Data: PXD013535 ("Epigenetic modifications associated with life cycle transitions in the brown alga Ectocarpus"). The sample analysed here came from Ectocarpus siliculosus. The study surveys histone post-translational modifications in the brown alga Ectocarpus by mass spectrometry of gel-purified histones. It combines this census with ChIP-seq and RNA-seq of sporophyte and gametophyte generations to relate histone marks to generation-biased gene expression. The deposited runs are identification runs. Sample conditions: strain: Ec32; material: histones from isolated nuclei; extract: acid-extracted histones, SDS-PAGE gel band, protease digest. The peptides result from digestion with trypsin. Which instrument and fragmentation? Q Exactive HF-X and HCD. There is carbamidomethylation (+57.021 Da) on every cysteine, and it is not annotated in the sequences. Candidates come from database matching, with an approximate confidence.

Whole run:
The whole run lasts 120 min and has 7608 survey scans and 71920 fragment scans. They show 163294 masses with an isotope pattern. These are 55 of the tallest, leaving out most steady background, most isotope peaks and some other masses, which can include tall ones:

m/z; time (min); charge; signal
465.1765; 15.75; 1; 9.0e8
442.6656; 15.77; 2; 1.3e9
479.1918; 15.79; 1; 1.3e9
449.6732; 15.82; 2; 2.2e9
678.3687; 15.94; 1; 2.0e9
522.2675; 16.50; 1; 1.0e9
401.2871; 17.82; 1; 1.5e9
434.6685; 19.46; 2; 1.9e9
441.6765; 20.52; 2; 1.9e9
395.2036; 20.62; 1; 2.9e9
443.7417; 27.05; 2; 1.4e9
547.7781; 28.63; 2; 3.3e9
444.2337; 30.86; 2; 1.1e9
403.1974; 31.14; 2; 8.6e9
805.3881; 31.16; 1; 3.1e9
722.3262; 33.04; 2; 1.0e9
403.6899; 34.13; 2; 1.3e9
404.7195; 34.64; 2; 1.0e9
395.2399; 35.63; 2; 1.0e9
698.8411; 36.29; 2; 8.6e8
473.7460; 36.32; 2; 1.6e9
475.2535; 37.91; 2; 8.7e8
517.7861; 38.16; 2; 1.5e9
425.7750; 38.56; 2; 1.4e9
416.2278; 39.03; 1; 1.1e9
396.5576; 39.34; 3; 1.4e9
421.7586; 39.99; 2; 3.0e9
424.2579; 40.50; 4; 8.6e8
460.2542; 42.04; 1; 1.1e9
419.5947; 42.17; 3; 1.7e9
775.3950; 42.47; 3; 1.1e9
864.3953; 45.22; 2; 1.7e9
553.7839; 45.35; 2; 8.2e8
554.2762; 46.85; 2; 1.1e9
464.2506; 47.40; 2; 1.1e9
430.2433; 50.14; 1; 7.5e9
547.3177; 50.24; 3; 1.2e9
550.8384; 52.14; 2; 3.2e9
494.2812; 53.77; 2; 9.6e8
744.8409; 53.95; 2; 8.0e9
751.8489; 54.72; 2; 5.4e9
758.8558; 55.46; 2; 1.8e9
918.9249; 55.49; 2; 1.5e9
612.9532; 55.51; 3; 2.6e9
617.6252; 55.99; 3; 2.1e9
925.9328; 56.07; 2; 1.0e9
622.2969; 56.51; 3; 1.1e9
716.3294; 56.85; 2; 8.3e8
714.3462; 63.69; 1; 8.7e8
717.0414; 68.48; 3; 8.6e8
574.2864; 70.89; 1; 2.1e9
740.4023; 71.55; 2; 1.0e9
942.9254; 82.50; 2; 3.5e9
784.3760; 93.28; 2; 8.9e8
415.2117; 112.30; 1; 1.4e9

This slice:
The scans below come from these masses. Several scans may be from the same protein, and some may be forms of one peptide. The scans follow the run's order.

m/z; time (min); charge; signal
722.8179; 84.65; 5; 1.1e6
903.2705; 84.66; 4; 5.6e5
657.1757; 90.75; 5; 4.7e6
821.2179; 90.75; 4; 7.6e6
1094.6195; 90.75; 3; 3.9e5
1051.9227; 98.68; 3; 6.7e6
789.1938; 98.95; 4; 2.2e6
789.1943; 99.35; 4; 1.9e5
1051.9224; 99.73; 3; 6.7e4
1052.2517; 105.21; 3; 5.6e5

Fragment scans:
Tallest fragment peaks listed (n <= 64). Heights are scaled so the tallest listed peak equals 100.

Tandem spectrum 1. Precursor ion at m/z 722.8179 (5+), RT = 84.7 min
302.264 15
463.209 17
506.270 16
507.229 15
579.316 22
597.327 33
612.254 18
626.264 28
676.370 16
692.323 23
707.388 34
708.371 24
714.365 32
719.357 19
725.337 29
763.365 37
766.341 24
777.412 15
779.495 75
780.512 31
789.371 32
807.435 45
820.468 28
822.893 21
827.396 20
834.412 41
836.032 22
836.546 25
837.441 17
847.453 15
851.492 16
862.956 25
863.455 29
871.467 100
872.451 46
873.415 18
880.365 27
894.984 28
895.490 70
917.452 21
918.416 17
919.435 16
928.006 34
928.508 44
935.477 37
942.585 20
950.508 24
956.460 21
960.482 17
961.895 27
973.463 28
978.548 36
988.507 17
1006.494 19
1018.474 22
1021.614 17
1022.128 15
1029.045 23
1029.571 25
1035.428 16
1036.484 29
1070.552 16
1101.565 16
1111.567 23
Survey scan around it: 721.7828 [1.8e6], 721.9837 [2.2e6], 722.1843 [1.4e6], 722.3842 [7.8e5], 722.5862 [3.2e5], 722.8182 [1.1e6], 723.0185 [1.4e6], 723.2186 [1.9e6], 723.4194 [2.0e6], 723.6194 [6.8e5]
Peak identities:
- y14(2+), 779.495
- y15(2+) +L, 836.032
- y18(2+) +GGV, 942.585
- y20(2+) +AS, 1021.614
- b8, 956.460
- b26(3+), 895.490
- b13-H2O(2+), 719.357
Rank 1: NDEELNKLLGEVTIASGGVLPNIHAVLLPKKTVK (confidence 0.60)

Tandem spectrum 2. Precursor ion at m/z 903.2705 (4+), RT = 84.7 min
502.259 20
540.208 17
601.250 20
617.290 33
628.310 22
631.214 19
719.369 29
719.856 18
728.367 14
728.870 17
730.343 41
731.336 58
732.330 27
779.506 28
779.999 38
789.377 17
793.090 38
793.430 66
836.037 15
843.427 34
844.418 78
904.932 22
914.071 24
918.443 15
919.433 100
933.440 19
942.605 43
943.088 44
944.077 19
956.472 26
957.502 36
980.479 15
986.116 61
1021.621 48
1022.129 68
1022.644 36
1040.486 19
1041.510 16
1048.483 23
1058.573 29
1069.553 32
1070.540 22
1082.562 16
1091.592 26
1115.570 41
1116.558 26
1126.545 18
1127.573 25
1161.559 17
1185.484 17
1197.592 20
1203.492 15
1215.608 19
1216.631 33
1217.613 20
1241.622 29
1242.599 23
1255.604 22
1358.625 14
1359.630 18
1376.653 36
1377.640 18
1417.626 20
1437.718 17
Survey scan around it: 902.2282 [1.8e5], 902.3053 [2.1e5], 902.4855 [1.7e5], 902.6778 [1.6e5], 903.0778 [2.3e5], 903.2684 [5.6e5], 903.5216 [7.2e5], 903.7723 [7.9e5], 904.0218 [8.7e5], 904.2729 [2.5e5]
Peak identities:
- y14(2+), 779.506
- y15(2+) +L, 836.037
- y17(2+) +GV, 914.071
- y18(2+) +G, 942.605
- y19(2+) +S, 986.116
- y20(2+) +A, 1021.621
- b5, 601.250
- b8 +NKL, 956.472
- b9 +L, 1069.553
- b11 +GE, 1255.604
- b11(2+), 628.310
- b13(2+) +VT, 728.367
- b13-H2O, 1437.718
- b13-H2O(2+), 719.369
- b13-NH3(2+), 719.856
- b13(2+) isotope, 728.870
- y20(2+) isotope, 1022.129
Rank 1: NDEELNKLLGEVTIASGGVLPNIHAVLLPKKTVK (confidence 0.90)

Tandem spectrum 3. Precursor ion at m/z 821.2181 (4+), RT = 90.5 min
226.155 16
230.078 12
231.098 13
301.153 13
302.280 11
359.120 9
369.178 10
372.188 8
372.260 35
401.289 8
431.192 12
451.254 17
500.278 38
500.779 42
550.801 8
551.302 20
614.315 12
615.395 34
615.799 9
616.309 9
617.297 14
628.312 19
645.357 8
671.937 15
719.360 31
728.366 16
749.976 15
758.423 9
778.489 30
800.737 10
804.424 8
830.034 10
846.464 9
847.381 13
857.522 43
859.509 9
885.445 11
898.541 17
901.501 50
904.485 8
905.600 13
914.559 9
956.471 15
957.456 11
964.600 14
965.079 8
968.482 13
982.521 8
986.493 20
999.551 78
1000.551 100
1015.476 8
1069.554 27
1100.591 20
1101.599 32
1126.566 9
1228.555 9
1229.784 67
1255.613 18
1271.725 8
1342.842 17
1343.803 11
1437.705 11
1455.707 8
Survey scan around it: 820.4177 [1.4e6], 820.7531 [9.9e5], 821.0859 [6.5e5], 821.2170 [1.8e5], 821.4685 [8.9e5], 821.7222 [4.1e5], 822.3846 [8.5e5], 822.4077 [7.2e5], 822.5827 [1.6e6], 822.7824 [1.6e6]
Compared with scan 2, the neutral mass is about 328.21 Da lighter. The peaks in common include that scan's b8, b9, b11, b11(2+) and b13(2+). Moved by the same mass, divided by the ion's charge: scan 2's y14(2+) to 615.395 (y11(2+) here), y15(2+) to 671.937 (y12(2+) here), y17(2+) to 749.976 (y14(2+) here), y18(2+) to 778.489 (y15(2+) here), y20(2+) to 857.522 (y17(2+) here).
Peak identities:
- y3 +PKK, 372.260
- y8, 905.600
- y11 +PNI, 1229.784
- y11(2+), 615.395
- y12 +L, 1342.842
- y12(2+), 671.937
- y14(2+) +GV, 749.976
- y15(2+) +G, 778.489
- y17(2+) +AS, 857.522
- y19(2+) +TI, 964.600
- b2 +ND, 230.078
- b3 +E, 359.120
- b8, 956.471
- b9 +L, 1069.554
- b10 +G, 1126.566
- b11 +E, 1255.613
- b11(2+), 628.312
- b13 +VT, 1455.707
- b13(2+), 728.366
- b13-H2O, 1437.705
- b13-H2O(2+), 719.360
- int(SGGV), 301.153
Rank 1: NDEELNKLLGEVTIASGGVLPNIHAVLLPKK (confidence 0.99)

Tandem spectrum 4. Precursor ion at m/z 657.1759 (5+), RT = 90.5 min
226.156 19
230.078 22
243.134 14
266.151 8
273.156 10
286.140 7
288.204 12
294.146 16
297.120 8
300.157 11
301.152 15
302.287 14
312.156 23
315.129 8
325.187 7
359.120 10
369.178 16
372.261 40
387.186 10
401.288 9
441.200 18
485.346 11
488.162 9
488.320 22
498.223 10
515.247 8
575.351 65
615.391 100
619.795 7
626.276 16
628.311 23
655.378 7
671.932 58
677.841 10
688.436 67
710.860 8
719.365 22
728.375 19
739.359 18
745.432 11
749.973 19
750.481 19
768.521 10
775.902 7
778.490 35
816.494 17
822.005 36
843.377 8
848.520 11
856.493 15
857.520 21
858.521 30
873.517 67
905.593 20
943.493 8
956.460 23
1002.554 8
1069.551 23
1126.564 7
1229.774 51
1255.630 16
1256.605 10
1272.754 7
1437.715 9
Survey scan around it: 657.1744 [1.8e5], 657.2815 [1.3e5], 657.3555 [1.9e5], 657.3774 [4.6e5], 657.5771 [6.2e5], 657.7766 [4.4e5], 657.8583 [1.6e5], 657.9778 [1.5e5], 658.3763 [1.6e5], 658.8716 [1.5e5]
The same neutral mass as scan 3, in a different charge state and at about the same time. Recurring here: scan 3's y3, y8, y11, y11(2+), y12(2+), y14(2+), y15(2+) and y17(2+).
Peak identities:
- y3 +PKK, 372.261
- y4 +L, 485.346
- y8, 905.593
- y11 +PNI, 1229.774
- y11(2+), 615.391
- y12(2+) +L, 671.932
- y14(2+) +GV, 749.973
- y15(2+) +G, 778.490
- y16(2+) +S, 822.005
- y17(2+) +A, 857.520
- b2 +ND, 230.078
- b3 +E, 359.120
- b4 +E, 488.162
- b7 +LNK, 843.377
- b8 +L, 956.460
- b9 +L, 1069.551
- b10 +G, 1126.564
- b11 +E, 1255.630
- b11(2+), 628.311
- b12(2+) +V, 677.841
- b13(2+) +T, 728.375
- y17-H2O(2+), 848.520
- b11-NH3(2+), 619.795
- b13-H2O, 1437.715
- b13-H2O(2+), 719.365
- b14-H2O(2+), 775.902
- int(PK), 226.156
- int(EL), 243.134
- int(GEV), 286.140
- int(LGE), 300.157
- int(SGGV), 301.152
- int(LPN), 325.187
- int(GEVT), 387.186
- y14(2+) isotope, 750.481
Rank 1: NDEELNKLLGEVTIASGGVLPNIHAVLLPKK (confidence 0.99)

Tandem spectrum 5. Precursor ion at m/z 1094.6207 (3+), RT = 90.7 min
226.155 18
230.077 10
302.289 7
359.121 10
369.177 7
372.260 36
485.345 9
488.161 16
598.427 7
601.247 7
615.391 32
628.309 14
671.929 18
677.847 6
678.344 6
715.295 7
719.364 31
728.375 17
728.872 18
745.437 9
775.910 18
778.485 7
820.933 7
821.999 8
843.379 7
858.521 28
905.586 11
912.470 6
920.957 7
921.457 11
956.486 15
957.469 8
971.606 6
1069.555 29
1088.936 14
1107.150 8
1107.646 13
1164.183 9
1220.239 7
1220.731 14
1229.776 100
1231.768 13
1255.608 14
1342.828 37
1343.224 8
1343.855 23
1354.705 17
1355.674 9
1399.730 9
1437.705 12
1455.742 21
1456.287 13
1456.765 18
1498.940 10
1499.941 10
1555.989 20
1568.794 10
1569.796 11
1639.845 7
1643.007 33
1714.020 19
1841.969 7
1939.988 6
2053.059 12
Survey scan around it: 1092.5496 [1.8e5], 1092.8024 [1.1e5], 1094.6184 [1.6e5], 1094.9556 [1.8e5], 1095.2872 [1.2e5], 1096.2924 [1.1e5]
The same neutral mass as scan 4, at another charge and at about the same time. Recurring here: scan 4's y3, y4, y8, y11, y11(2+), y12(2+), y15(2+) and y16(2+).
Peak identities:
- y3 +PKK, 372.260
- y4 +L, 485.345
- y5 +L, 598.427
- y8 +HAV, 905.586
- y11 +PNI, 1229.776
- y11(2+), 615.391
- y12(2+) +L, 671.929
- y14 +GV, 1498.940
- y15 +G, 1555.989
- y15(2+), 778.485
- y16 +S, 1643.007
- y16(2+), 821.999
- y17 +A, 1714.020
- y22(2+), 1107.150
- y24(2+) +LL, 1220.239
- b2 +ND, 230.077
- b3 +E, 359.121
- b4 +E, 488.161
- b5 +L, 601.247
- b6 +N, 715.295
- b7 +K, 843.379
- b8 +L, 956.486
- b9 +L, 1069.555
- b11 +GE, 1255.608
- b11(2+), 628.309
- b12 +V, 1354.705
- b12(2+), 677.847
- b13 +T, 1455.742
- b13(2+), 728.375
- b14 +I, 1568.794
- b15 +A, 1639.845
- b18(2+) +SGG, 920.957
- b19 +V, 1939.988
- b20 +L, 2053.059
- b13-H2O, 1437.705
- b13-H2O(2+), 719.364
- b14-H2O(2+), 775.910
- b18-NH3(2+), 912.470
- precursor-NH3(3+), 1088.936
- int(PK), 226.155
- b12(2+) isotope, 678.344
- b13(2+) isotope, 728.872
- b18(2+) isotope, 921.457
- y22(2+) isotope, 1107.646
- y24(2+) isotope, 1220.731
- y14 isotope, 1499.941
- b14 isotope, 1569.796
Rank 1: NDEELNKLLGEVTIASGGVLPNIHAVLLPKK (confidence 0.99)

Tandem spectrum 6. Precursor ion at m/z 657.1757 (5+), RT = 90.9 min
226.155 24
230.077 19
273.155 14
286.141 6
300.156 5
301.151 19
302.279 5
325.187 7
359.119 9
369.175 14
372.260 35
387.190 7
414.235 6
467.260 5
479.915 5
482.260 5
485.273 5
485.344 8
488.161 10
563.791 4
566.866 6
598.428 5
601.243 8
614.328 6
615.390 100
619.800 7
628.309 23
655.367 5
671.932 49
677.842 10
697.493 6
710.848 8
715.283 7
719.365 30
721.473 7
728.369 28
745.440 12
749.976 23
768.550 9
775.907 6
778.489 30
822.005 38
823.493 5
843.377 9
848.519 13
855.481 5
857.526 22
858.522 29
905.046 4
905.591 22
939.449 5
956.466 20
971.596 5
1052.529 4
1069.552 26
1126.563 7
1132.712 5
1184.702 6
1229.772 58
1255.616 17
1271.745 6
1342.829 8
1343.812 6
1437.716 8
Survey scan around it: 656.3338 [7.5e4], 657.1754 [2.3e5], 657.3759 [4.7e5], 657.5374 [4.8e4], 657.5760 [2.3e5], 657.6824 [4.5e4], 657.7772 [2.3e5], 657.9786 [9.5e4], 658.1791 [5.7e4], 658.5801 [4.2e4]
Same precursor as scan 4 and at about the same time. The peaks in common include that scan's y8, y11, y11(2+), y12(2+), y14(2+), y15(2+), y16(2+) and y17(2+).
Peak identities:
- y3 +PKK, 372.260
- y4 +L, 485.344
- y5 +L, 598.428
- y6 +V, 697.493
- y8 +HA, 905.591
- y10 +NI, 1132.712
- y10(2+), 566.866
- y11 +P, 1229.772
- y11(2+), 615.390
- y12(2+) +L, 671.932
- y13(2+) +V, 721.473
- y14(2+) +G, 749.976
- y15(2+) +G, 778.489
- y16(2+) +S, 822.005
- y17(2+) +A, 857.526
- b2 +ND, 230.077
- b3 +E, 359.119
- b4 +E, 488.161
- b5 +L, 601.243
- b6 +N, 715.283
- b7 +K, 843.377
- b8 +L, 956.466
- b9 +L, 1069.552
- b10 +G, 1126.563
- b10(2+), 563.791
- b11 +E, 1255.616
- b11(2+), 628.309
- b12(2+) +V, 677.842
- b13(2+) +T, 728.369
- y17-H2O(2+), 848.519
- b8-NH3, 939.449
- b9-NH3, 1052.529
- b11-NH3(2+), 619.800
- b13-H2O, 1437.716
- b13-H2O(2+), 719.365
- b14-H2O(2+), 775.907
- int(PK), 226.155
- int(GEV), 286.141
- int(LGE), 300.156
- int(SGGV), 301.151
- int(LPN), 325.187
- int(GEVT), 387.190
- int(ELNK), 485.273
Rank 1: NDEELNKLLGEVTIASGGVLPNIHAVLLPKK (confidence 0.99)

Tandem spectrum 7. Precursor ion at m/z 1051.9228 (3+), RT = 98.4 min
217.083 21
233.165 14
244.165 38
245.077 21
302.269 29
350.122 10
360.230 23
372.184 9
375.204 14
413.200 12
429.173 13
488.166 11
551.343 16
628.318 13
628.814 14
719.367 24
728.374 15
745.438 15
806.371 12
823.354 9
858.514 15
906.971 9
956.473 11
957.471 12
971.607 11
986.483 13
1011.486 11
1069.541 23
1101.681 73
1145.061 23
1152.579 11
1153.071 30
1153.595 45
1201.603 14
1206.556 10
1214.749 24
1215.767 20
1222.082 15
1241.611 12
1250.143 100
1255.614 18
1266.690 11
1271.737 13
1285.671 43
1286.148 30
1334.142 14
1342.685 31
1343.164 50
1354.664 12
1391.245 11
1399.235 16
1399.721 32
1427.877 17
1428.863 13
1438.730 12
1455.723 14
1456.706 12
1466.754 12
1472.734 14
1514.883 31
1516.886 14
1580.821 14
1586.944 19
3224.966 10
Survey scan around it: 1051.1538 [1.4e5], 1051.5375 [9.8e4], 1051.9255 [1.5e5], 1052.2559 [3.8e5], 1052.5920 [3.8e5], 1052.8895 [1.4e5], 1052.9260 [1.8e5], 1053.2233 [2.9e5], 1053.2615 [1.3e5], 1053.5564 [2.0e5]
Compared with scan 5, the neutral mass is about 128.09 Da lighter. The peaks in common include scan 5's b4, b8, b9, b11, b11(2+), b13 and b13(2+). Moved by the same mass, divided by the ion's charge: that scan's y3 to 244.165 (y2 here), y11 to 1101.681 (y10 here), y11(2+) to 551.343 (y10(2+) here), y15 to 1427.877 (y14 here), y16 to 1514.883 (y15 here).
Peak identities:
- y2 +PK, 244.165
- y10, 1101.681
- y10(2+), 551.343
- y11 +L, 1214.749
- y14 +GGV, 1427.877
- y15 +S, 1514.883
- b4, 488.166
- b8, 956.473
- b9 +L, 1069.541
- b11 +GE, 1255.614
- b11(2+), 628.318
- b12 +V, 1354.664
- b13 +T, 1455.723
- b13(2+), 728.374
- b27(2+), 1399.235
- b13-NH3, 1438.730
- b13-H2O(2+), 719.367
- b11(2+) isotope, 628.814
- b8 isotope, 957.471
Rank 1: NDEELNKLLGEVTIASGGVLPNIHAVLLPK (confidence 0.90)

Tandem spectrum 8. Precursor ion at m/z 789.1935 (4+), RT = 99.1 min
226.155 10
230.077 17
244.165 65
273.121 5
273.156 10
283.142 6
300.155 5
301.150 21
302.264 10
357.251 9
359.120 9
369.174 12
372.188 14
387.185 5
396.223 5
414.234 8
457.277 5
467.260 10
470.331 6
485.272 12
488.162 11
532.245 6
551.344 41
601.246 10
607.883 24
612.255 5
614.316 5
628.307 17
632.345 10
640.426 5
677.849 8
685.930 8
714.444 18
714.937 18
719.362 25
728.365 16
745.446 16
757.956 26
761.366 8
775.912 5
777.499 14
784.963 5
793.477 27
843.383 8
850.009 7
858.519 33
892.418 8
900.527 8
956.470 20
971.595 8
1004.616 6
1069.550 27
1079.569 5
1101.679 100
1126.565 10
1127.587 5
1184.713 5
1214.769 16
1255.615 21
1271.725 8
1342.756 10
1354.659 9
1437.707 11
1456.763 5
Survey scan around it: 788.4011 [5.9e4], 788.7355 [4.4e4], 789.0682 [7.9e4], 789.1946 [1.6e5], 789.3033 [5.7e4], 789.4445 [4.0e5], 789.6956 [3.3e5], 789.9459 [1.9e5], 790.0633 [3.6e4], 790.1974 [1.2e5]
The same neutral mass as scan 7, at another charge. The peaks in common include scan 7's b9, b11, b11(2+), b13(2+), y2, y10, y10(2+) and y11.
Peak identities:
- y2 +PK, 244.165
- y3 +L, 357.251
- y4 +L, 470.331
- y7 +HAV, 777.499
- y9 +NI, 1004.616
- y10 +P, 1101.679
- y10(2+), 551.344
- y11 +L, 1214.769
- y11(2+), 607.883
- y13(2+) +GV, 685.930
- y14(2+) +G, 714.444
- y15(2+) +S, 757.956
- y16(2+) +A, 793.477
- y17(2+) +I, 850.009
- y18(2+) +T, 900.527
- b2 +ND, 230.077
- b3 +E, 359.120
- b4 +E, 488.162
- b5 +L, 601.246
- b7 +NK, 843.383
- b8 +L, 956.470
- b9 +L, 1069.550
- b10 +G, 1126.565
- b11 +E, 1255.615
- b11(2+), 628.307
- b12(2+) +V, 677.849
- b13(2+) +T, 728.365
- y2-H2O, 226.155
- y16-NH3(2+), 784.963
- b13-H2O, 1437.707
- b13-H2O(2+), 719.362
- b14-H2O(2+), 775.912
- int(ASGG), 273.121
- int(LGE), 300.155
- int(SGGV), 301.150
- int(GEVT), 387.185
- int(ELNK), 485.272
Rank 1: NDEELNKLLGEVTIASGGVLPNIHAVLLPK (confidence 0.99)

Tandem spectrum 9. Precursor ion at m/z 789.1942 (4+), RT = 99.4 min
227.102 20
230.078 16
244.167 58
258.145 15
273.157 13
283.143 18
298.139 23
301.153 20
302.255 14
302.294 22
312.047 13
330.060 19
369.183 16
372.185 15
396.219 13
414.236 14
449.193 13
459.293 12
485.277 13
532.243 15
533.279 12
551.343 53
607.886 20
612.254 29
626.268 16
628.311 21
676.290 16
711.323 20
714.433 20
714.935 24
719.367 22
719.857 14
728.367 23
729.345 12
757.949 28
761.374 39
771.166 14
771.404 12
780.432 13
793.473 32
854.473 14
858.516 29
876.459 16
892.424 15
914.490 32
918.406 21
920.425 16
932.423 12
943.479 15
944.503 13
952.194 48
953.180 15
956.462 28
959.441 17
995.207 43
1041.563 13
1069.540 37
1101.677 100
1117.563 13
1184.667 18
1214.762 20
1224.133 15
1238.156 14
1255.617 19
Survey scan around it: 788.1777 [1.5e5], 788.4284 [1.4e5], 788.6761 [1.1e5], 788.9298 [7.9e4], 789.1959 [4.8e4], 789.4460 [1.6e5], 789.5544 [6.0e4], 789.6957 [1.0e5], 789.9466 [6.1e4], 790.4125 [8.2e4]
The same neutral mass as scan 7, at another charge. The peaks in common include scan 7's b9, b11, b11(2+), b13(2+), y2, y10, y10(2+) and y11.
Peak identities:
- y2 +PK, 244.167
- y10, 1101.677
- y10(2+), 551.343
- y11 +L, 1214.762
- y11(2+), 607.886
- y14(2+) +GGV, 714.433
- y15(2+) +S, 757.949
- y16(2+) +A, 793.473
- b2 +ND, 230.078
- b8, 956.462
- b9 +L, 1069.540
- b11 +GE, 1255.617
- b11(2+), 628.311
- b13(2+) +VT, 728.367
- b13-H2O(2+), 719.367
- b13-NH3(2+), 719.857
- a9, 1041.563
- int(SGGV), 301.153
- int(PNIHA), 533.279
- y14(2+) isotope, 714.935
Rank 1: NDEELNKLLGEVTIASGGVLPNIHAVLLPK (confidence 0.90)

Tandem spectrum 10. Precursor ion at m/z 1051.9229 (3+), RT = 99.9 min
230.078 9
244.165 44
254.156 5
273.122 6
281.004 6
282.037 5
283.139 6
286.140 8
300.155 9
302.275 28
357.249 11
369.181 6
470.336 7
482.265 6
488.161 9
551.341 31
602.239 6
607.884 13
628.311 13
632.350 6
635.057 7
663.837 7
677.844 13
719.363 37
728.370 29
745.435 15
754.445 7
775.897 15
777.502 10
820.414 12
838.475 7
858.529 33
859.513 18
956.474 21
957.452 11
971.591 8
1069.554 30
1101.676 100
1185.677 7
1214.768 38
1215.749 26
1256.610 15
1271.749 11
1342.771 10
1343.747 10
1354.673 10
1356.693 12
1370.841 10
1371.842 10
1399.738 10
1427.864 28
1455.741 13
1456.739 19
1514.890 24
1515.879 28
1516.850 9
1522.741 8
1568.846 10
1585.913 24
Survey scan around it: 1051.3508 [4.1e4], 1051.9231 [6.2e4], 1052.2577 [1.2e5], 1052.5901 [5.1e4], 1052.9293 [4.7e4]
The same precursor as scan 7, but 2 min later. The peaks in common include that scan's b13, b13(2+), y2, y10, y10(2+), y11, y14 and y15.
Peak identities:
- y2 +PK, 244.165
- y3 +L, 357.249
- y4 +L, 470.336
- y7 +HAV, 777.502
- y10 +PNI, 1101.676
- y10(2+), 551.341
- y11 +L, 1214.768
- y11(2+), 607.884
- y13 +GV, 1370.841
- y14 +G, 1427.864
- y15 +S, 1514.890
- y16 +A, 1585.913
- b2 +ND, 230.078
- b4 +EE, 488.161
- b8, 956.474
- b9 +L, 1069.554
- b11(2+) +GE, 628.311
- b12 +V, 1354.673
- b12(2+), 677.844
- b13 +T, 1455.741
- b13(2+), 728.370
- b14 +I, 1568.846
- b15(2+) +A, 820.414
- b13-H2O(2+), 719.363
- b14-H2O(2+), 775.897
- int(GEV), 286.140
- int(LGE), 300.155
- int(PNIHAV), 632.350
- y13 isotope, 1371.842
- b13 isotope, 1456.739
Rank 1: NDEELNKLLGEVTIASGGVLPNIHAVLLPK (confidence 0.99)

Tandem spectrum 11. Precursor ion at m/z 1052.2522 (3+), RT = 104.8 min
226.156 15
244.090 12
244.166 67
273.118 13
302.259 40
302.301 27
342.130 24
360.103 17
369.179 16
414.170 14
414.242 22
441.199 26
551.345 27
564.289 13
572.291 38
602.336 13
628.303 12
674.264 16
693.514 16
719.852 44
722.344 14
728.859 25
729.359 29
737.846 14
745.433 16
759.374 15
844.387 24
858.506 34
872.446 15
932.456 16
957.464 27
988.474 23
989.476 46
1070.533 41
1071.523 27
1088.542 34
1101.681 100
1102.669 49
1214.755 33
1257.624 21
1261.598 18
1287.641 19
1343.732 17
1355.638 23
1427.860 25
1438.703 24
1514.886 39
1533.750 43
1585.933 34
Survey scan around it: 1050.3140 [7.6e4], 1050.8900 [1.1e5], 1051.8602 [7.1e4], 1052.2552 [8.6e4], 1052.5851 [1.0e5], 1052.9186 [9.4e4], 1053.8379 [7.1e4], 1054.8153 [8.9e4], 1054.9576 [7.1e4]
Compared with scan 9, this peptide measures about 0.99 Da heavier. Shared peaks include that scan's y2, y10, y10(2+) and y11. Shifted by that mass, divided by the ion's charge: that scan's b8 to 957.464, b9 to 1070.533, b13(2+) to 728.859.
Peak identities:
- y2 +PK, 244.166
- y10, 1101.681
- y10(2+), 551.345
- y11 +L, 1214.755
- y14 +GGV, 1427.860
- y15 +S, 1514.886
- y16 +A, 1585.933
- b3 +N(deam)DE, 360.103
- b8, 957.464
- b9 +L, 1070.533
- b10(2+) +G, 564.289
- b13(2+) +EVT, 728.859
- y2-H2O, 226.156
- b7-NH3(2+), 414.170
- b13-H2O, 1438.703
- b13-H2O(2+), 719.852
- int(ASGG), 273.118
- b13(2+) isotope, 729.359
Rank 1: N(deam)DEELNKLLGEVTIASGGVLPNIHAVLLPK (confidence 0.75); NDEELN(deam)KLLGEVTIASGGVLPNIHAVLLPK (confidence 0.05)

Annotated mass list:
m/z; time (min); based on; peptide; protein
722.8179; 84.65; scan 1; NDEELNKLLGEVTIASGGVLPNIHAVLLPKKTVK (uncertain); Histone H2A (D7G193), if the peptide is right
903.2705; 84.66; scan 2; NDEELNKLLGEVTIASGGVLPNIHAVLLPKKTVK; Histone H2A (D7G193)
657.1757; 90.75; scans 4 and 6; NDEELNKLLGEVTIASGGVLPNIHAVLLPKK; Histone H2A (D7G193)
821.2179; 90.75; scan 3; NDEELNKLLGEVTIASGGVLPNIHAVLLPKK; Histone H2A (D7G193)
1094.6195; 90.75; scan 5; NDEELNKLLGEVTIASGGVLPNIHAVLLPKK; Histone H2A (D7G193)
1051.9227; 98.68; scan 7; NDEELNKLLGEVTIASGGVLPNIHAVLLPK; Histone H2A (D7G193)
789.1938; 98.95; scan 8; NDEELNKLLGEVTIASGGVLPNIHAVLLPK; Histone H2A (D7G193)
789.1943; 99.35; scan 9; NDEELNKLLGEVTIASGGVLPNIHAVLLPK; Histone H2A (D7G193)
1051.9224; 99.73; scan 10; NDEELNKLLGEVTIASGGVLPNIHAVLLPK; Histone H2A (D7G193)
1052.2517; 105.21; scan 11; N(deam)DEELNKLLGEVTIASGGVLPNIHAVLLPK (site uncertain); Histone H2A (D7G193)

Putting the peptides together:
- Scans 2, 3, 4, 5, 6, 7, 8, 9, 10 and 11: 3 peptides of Histone H2A (Esi_0442_0017, D7G193). These scans cover residues 133-166 of its 176 residues. Scan 1 may belong here too.